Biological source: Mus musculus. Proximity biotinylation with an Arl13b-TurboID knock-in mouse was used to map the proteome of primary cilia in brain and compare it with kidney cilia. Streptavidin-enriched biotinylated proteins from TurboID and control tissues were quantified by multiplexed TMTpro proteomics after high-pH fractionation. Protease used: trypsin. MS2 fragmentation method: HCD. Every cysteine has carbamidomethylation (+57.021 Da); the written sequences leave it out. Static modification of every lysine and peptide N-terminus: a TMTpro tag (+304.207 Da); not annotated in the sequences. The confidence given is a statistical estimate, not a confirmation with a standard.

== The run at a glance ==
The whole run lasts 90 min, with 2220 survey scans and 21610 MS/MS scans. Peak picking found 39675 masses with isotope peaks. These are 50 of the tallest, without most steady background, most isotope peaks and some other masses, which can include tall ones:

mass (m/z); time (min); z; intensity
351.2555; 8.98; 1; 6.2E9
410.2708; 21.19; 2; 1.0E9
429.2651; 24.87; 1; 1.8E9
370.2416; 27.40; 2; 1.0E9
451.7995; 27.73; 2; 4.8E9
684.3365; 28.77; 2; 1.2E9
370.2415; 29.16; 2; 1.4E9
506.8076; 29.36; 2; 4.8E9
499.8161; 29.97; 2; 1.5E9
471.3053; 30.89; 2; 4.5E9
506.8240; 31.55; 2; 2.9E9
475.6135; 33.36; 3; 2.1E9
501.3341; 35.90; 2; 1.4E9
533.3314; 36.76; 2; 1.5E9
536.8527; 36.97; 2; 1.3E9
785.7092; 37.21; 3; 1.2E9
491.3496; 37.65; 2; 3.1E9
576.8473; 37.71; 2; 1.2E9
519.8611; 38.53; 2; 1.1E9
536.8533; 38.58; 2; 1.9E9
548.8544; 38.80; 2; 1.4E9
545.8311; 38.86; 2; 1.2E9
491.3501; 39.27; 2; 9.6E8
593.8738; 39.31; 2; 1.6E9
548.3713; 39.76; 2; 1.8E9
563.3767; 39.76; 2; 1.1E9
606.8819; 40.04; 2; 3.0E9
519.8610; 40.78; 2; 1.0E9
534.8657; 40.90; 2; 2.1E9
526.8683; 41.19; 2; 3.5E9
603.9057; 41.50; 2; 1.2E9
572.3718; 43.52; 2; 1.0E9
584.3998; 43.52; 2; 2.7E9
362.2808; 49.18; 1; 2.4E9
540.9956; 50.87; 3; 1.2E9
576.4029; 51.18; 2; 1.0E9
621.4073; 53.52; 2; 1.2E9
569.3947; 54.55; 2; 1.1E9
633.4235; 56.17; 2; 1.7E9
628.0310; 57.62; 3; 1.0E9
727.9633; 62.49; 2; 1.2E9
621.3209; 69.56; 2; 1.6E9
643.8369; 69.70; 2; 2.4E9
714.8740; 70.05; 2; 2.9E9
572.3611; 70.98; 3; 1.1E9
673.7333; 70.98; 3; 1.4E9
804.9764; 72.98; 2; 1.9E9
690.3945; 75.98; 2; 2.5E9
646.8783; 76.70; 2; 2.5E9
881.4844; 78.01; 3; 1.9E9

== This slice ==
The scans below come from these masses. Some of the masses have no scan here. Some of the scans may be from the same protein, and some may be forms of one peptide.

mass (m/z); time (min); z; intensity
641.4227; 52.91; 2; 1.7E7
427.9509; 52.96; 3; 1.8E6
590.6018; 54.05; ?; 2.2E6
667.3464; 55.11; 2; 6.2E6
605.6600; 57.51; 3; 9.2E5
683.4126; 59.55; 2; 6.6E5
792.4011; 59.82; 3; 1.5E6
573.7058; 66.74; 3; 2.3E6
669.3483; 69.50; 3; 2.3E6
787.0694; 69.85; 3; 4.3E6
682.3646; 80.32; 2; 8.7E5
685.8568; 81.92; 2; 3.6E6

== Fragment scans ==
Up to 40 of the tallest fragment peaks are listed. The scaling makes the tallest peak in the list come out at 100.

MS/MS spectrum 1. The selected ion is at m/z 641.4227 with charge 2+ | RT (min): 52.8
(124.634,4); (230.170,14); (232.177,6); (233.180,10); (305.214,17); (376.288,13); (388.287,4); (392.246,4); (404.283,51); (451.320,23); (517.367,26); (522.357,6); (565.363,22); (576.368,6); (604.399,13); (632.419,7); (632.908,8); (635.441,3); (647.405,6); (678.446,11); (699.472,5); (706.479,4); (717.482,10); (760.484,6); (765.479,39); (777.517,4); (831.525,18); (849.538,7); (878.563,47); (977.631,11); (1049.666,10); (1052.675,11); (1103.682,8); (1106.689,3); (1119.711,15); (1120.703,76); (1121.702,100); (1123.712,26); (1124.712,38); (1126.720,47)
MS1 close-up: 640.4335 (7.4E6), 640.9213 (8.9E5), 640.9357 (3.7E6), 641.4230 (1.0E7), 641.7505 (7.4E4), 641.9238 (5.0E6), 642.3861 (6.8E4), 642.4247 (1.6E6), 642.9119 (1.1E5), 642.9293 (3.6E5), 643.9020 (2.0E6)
Interpreted peaks: y1 (451.320); y2 (522.357); y3 (635.441); y4 (706.479); y5 (777.517); b1 (392.246); b3 (576.368); b4 (647.405); b5 (760.484); b6 (831.525); precursor-H2O(2+) (632.419); precursor-NH3(2+) (632.908); whole tag (305.214)
Shortlist:
- SLAALAK - highly likely, 85%
- SVLVGAK - less likely, 5%
Source protein: Large ribosomal subunit protein bL20m (Mrpl20, Q9CQL4)

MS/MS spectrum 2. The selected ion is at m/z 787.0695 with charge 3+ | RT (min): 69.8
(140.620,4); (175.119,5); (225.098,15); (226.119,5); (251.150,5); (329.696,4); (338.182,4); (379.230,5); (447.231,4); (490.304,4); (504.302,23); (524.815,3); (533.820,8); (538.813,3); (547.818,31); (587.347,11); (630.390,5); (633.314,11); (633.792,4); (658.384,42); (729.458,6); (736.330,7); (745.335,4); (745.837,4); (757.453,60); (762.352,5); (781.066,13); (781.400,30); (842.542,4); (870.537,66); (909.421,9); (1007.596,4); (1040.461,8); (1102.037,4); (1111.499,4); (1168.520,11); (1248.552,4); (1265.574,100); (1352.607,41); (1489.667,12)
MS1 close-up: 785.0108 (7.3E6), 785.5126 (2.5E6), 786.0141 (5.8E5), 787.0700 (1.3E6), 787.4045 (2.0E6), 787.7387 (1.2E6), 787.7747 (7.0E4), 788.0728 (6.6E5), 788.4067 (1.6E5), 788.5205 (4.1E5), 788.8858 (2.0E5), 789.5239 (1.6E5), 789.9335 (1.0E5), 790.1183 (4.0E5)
Interpreted peaks: y1 (175.119); y4 (447.231); y5 (633.314); y6 (762.352); y7 (909.421); y8 (1040.461); y9 (1111.499); y10 (1168.520); y11 (1265.574); y12 (1352.607); y13 (1489.667); y13(2+) (745.335); b4 (587.347); b5 (658.384); b6 (757.453); b7 (870.537); b8 (1007.596); b8(2+) (504.302); b9(2+) (547.818); y11-NH3 (1248.552); y13-H2O(2+) (736.330); b9-H2O(2+) (538.813); a5 (630.390); a6 (729.458); a7 (842.542); precursor-H2O(3+) (781.066); precursor-NH3(3+) (781.400); int HS (225.098); int PGA (226.119); int LH (251.150); int LHS (338.182); y13(2+) iso1 (745.837)
Shortlist:
- PAGGAVLHSPGAMFEWGSQR - almost certain, 99%
Source protein: Protein rogdi homolog (Rogdi, Q3TDK6)

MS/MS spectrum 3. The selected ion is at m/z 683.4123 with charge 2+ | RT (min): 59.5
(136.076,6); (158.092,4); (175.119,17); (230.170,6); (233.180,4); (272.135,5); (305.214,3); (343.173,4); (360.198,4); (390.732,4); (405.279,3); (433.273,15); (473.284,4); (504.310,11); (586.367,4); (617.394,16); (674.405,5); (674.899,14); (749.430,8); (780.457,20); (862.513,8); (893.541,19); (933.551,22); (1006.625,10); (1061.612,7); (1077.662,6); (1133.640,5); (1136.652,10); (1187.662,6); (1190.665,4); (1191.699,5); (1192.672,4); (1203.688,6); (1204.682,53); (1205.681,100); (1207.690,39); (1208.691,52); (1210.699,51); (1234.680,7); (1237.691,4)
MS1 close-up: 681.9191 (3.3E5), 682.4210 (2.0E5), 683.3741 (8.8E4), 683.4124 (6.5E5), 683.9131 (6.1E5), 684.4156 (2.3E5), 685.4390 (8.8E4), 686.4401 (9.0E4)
Interpreted peaks: y1 (175.119); y3 (360.198); y4 (473.284); y5 (586.367); y6 (749.430); y7 (862.513); y8 (933.551); b1 (433.273); b2 (504.310); b3 (617.394); b4 (780.457); b5 (893.541); b6 (1006.625); b7 (1077.662); b8 (1191.699); y1-NH3 (158.092); y2-NH3 (272.135); y3-NH3 (343.173); a1 (405.279); precursor-H2O(2+) (674.405); precursor-NH3(2+) (674.899); immonium Y (136.076); whole tag (305.214)
Shortlist:
- QAIYLLANR - almost certain, 99%
Source protein: Protein rogdi homolog (Rogdi, Q3TDK6)

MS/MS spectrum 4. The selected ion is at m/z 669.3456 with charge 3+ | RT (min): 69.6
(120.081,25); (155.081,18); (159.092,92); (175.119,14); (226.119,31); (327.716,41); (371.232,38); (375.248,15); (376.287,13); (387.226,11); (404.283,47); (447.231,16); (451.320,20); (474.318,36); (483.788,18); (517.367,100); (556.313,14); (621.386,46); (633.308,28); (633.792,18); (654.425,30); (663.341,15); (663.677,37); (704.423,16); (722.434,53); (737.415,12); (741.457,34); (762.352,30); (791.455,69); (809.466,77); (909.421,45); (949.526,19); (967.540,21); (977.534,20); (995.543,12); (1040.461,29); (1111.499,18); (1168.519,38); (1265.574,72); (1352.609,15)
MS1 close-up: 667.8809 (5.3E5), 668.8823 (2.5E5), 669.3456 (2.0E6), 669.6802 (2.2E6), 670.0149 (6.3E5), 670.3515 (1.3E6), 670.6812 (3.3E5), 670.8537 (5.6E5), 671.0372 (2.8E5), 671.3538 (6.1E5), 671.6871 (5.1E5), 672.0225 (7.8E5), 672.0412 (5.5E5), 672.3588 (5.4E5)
Against scan 2, this peptide measures about 353.17 Da lighter. Shared peaks include scan 2's y5, y6, y7, y8, y9, y10, y11 and y12. Shifted by that mass, divided by the ion's charge: scan 2's b6 to 404.283 (b1 here), b7 to 517.367 (b2 here), b8 to 654.425 (b3 here), b8(2+) to 327.716 (b3(2+) here), b9(2+) to 371.232 (b4(2+) here).
Interpreted peaks: y1 (175.119); y4 (447.231); y5 (633.308); y6 (762.352); y7 (909.421); y8 (1040.461); y9 (1111.499); y10 (1168.519); y11 (1265.574); y12 (1352.609); b1 (404.283); b2 (517.367); b3 (654.425); b3(2+) (327.716); b4 (741.457); b4(2+) (371.232); b7(2+) (483.788); a1 (376.287); precursor-H2O(3+) (663.341); int PG (155.081); int PGA (226.119); immonium F (120.081); immonium W (159.092)
Shortlist:
- VLHSPGAMFEWGSQR - almost certain, 99%
Source protein: Protein rogdi homolog (Rogdi, Q3TDK6)

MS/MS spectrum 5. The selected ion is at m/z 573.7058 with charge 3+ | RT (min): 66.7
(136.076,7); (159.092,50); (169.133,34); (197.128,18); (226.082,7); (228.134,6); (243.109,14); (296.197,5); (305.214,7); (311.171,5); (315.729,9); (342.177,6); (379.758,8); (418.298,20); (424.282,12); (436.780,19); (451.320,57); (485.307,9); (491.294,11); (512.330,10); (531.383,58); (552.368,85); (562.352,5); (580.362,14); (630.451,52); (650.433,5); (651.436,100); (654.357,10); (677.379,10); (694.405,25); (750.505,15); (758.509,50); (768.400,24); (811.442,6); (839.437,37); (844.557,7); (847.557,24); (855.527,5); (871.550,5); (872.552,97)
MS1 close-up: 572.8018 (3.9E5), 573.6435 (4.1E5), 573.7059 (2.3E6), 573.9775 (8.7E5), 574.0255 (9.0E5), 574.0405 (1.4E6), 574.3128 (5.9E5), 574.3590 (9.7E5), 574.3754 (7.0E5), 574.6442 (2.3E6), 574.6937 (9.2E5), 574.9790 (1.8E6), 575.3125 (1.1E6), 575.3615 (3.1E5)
Interpreted peaks: y1 (451.320); y2 (552.368); y3 (651.436); y4 (750.505); y5 (847.557); y5(2+) (424.282); b1 (418.298); b2 (531.383); b3 (630.451); b4 (758.509); b5 (872.552); b5-NH3 (855.527); a5 (844.557); int PV-CO (169.133); int PV (197.128); int VQ (228.134); int QN (243.109); int PVV (296.197); int NPV (311.171); int VQN (342.177); whole tag (305.214)
Shortlist:
- LIVQNPVVTK - almost certain, 99%
Source protein: Ubiquitin carboxyl-terminal hydrolase 34 (Usp34, Q6ZQ93)

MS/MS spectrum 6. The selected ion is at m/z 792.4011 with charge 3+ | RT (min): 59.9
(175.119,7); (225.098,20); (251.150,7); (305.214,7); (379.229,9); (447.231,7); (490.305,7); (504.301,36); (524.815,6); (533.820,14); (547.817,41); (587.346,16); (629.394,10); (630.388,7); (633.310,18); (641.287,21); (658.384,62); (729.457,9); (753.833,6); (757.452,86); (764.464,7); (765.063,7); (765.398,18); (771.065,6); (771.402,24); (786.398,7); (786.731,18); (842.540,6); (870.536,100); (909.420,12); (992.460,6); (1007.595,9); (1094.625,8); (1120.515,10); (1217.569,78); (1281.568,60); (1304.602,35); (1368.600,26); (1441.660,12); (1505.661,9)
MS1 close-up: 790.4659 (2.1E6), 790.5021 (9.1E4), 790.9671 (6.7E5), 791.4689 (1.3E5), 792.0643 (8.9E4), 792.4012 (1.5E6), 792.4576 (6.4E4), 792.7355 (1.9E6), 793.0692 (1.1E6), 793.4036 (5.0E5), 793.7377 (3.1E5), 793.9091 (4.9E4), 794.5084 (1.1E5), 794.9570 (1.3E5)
Compared with scan 2, the neutral mass is about 15.99 Da heavier. Recurring here: scan 2's b7, b8, b8(2+), b9(2+), y1, y4, y5 and y7. Moved by the same mass: that scan's y11 to 1281.568, y12 to 1368.600, y13 to 1505.661.
Interpreted peaks: y1 (175.119); y4 (447.231); y5 (633.310); y7 (909.420); y11 (1281.568); y11(2+) (641.287); y12 (1368.600); y13 (1505.661); b4 (587.346); b5 (658.384); b6 (757.452); b7 (870.536); b8 (1007.595); b8(2+) (504.301); b9 (1094.625); b9(2+) (547.817); a5 (630.388); a6 (729.457); a7 (842.540); precursor-H2O(3+) (786.398); precursor-NH3(3+) (786.731); int HS (225.098); int LH (251.150); whole tag (305.214)
Shortlist:
- PAGGAVLHSP(ox)GAMFEWGSQR - more likely than not, 75%
- PAGGAVLHSPGAM(ox)FEWGSQR - less likely, 25%
Source protein: Protein rogdi homolog (Rogdi, Q3TDK6)

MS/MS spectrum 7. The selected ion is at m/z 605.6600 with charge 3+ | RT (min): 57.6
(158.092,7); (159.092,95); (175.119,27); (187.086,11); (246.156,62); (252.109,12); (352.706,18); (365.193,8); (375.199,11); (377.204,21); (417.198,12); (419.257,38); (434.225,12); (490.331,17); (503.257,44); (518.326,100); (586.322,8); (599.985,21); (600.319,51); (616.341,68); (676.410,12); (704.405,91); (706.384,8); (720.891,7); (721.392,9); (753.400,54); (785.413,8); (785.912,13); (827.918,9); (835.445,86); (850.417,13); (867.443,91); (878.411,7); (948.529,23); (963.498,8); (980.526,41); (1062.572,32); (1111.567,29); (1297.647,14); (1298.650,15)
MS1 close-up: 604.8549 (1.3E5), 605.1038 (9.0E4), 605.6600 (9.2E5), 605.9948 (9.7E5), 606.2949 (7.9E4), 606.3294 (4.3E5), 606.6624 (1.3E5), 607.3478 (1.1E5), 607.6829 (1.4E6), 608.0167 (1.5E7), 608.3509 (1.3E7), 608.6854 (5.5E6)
Interpreted peaks: y1 (175.119); y2 (246.156); y3 (375.199); y4 (503.257); y5 (616.341); y6 (753.400); y6(2+) (377.204); y7 (867.443); y7(2+) (434.225); y8 (980.526); y9 (1111.567); y10 (1297.647); b1 (419.257); b2 (518.326); b3 (704.405); b4 (835.445); b5 (948.529); b6 (1062.572); b7(2+) (600.319); b9(2+) (720.891); b10(2+) (785.413); y1-NH3 (158.092); y7-NH3 (850.417); y8-NH3 (963.498); a2 (490.331); a3 (676.410); precursor-NH3(3+) (599.985); int NH (252.109); int INH (365.193); int VWM (417.198); immonium W (159.092); b9(2+) iso1 (721.392); b10(2+) iso1 (785.912); y10 iso1 (1298.650)
Shortlist:
- NVWMINHLQEAR - almost certain, 99%
Source protein: Palmitoyltransferase ZDHHC17 (Zdhhc17, Q80TN5)

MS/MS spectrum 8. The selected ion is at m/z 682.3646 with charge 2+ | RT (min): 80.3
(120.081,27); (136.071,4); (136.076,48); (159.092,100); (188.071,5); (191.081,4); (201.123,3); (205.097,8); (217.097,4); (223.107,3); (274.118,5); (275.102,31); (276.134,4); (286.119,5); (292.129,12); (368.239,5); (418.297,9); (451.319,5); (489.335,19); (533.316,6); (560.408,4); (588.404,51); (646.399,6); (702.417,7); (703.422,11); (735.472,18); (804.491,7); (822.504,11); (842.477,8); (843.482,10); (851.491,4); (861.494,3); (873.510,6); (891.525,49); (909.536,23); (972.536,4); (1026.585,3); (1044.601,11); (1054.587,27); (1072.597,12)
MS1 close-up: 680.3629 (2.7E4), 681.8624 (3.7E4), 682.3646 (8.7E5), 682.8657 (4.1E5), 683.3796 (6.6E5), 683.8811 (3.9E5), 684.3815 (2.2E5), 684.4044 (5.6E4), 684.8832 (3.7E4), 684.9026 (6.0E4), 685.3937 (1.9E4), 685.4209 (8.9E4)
Interpreted peaks: y2 (292.129); b1 (418.297); b2 (489.335); b3 (588.404); b4 (735.472); b5 (822.504); b6 (909.536); b7 (1072.597); y2-H2O (274.118); b5-H2O (804.491); b6-H2O (891.525); b7-H2O (1054.587); a3 (560.408); a7 (1044.601); immonium F (120.081); immonium Y (136.076); immonium W (159.092)
Shortlist:
- IAVFSSYWS - almost certain, 99%
Source protein: Protein rogdi homolog (Rogdi, Q3TDK6)

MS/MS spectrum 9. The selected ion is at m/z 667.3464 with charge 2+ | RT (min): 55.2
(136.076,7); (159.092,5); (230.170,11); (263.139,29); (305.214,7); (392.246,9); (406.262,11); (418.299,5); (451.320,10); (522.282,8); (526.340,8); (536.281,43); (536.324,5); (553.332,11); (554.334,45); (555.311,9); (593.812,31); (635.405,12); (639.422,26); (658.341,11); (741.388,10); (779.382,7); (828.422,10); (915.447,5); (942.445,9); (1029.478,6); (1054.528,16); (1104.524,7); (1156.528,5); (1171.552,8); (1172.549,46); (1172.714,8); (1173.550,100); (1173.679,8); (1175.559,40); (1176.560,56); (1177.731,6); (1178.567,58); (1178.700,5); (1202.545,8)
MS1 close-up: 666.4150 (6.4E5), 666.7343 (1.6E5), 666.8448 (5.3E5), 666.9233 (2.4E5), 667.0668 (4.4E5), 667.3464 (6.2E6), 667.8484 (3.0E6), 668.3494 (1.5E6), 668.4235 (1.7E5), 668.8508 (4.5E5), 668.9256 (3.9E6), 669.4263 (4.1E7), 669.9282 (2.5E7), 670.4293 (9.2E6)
Interpreted peaks: y2 (263.139); y6 (779.382); y7 (942.445); b1 (392.246); b2 (555.311); b3 (741.388); b4 (828.422); b5 (915.447); b6(2+) (536.281); b6-NH3 (1054.528); precursor-H2O(2+) (658.341); immonium Y (136.076); immonium W (159.092); whole tag (305.214)
Shortlist:
- SYWSSRPF - almost certain, 99%
Source protein: Protein rogdi homolog (Rogdi, Q3TDK6)

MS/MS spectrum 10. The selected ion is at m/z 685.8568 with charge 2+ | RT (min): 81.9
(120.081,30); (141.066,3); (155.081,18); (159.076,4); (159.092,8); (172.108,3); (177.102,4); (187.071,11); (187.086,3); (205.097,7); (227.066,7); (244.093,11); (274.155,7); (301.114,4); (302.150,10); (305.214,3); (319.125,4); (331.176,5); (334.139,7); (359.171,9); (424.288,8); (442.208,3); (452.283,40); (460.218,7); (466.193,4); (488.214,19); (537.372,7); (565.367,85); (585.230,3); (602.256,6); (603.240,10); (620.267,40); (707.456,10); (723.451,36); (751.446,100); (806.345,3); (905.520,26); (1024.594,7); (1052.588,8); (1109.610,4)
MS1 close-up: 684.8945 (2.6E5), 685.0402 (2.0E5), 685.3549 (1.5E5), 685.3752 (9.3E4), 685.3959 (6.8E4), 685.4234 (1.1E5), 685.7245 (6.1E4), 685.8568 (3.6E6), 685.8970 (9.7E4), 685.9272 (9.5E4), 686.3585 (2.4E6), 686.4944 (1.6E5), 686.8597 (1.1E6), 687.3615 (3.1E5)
Interpreted peaks: y3 (319.125); y4 (466.193); y6 (620.267); y7 (806.345); b1 (452.283); b2 (565.367); b3 (751.446); b5 (905.520); b6 (1052.588); b7 (1109.610); y2-H2O (244.093); y3-H2O (301.114); y6-H2O (602.256); y6-NH3 (603.240); a1 (424.288); a2 (537.372); a3 (723.451); a6 (1024.594); int PG (155.081); int GE-CO (159.076); int GF-CO (177.102); int GE (187.071); int GF (205.097); int PGF (302.150); int FGE (334.139); int PGFG (359.171); int PGFGE (488.214); immonium F (120.081); immonium W (159.092); whole tag (305.214)
Shortlist:
- FLWPGFGEN - almost certain, 99%
Source protein: Phosphoenolpyruvate carboxykinase, cytosolic [GTP] (Pck1, Q9Z2V4) (or a close relative)

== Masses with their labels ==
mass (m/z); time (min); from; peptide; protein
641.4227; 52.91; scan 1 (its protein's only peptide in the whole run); SLAALAK; Mrpl20 (rests on one peptide)
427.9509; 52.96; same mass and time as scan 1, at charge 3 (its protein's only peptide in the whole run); SLAALAK; Mrpl20 (rests on one peptide)
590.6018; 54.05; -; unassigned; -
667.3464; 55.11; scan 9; SYWSSRPF; Rogdi
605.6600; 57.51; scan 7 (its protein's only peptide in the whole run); NVWMINHLQEAR; Zdhhc17 (rests on one peptide)
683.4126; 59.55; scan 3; QAIYLLANR; Rogdi
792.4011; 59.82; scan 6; PAGGAVLHSP(ox)GAMFEWGSQR (site uncertain); Rogdi
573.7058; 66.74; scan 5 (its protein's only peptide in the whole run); LIVQNPVVTK; Usp34 (rests on one peptide)
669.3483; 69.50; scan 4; VLHSPGAMFEWGSQR; Rogdi
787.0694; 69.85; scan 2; PAGGAVLHSPGAMFEWGSQR; Rogdi
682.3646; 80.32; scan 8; IAVFSSYWS; Rogdi
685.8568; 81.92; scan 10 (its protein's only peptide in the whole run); FLWPGFGEN; Pck1 (or a close relative) (rests on one peptide)

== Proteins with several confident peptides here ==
- Scans 2, 3, 4, 6, 8 and 9: 5 peptides of Protein rogdi homolog (Rogdi, Q3TDK6). These scans cover residues 122-130, 219-238 and 275-287 of its 287 residues.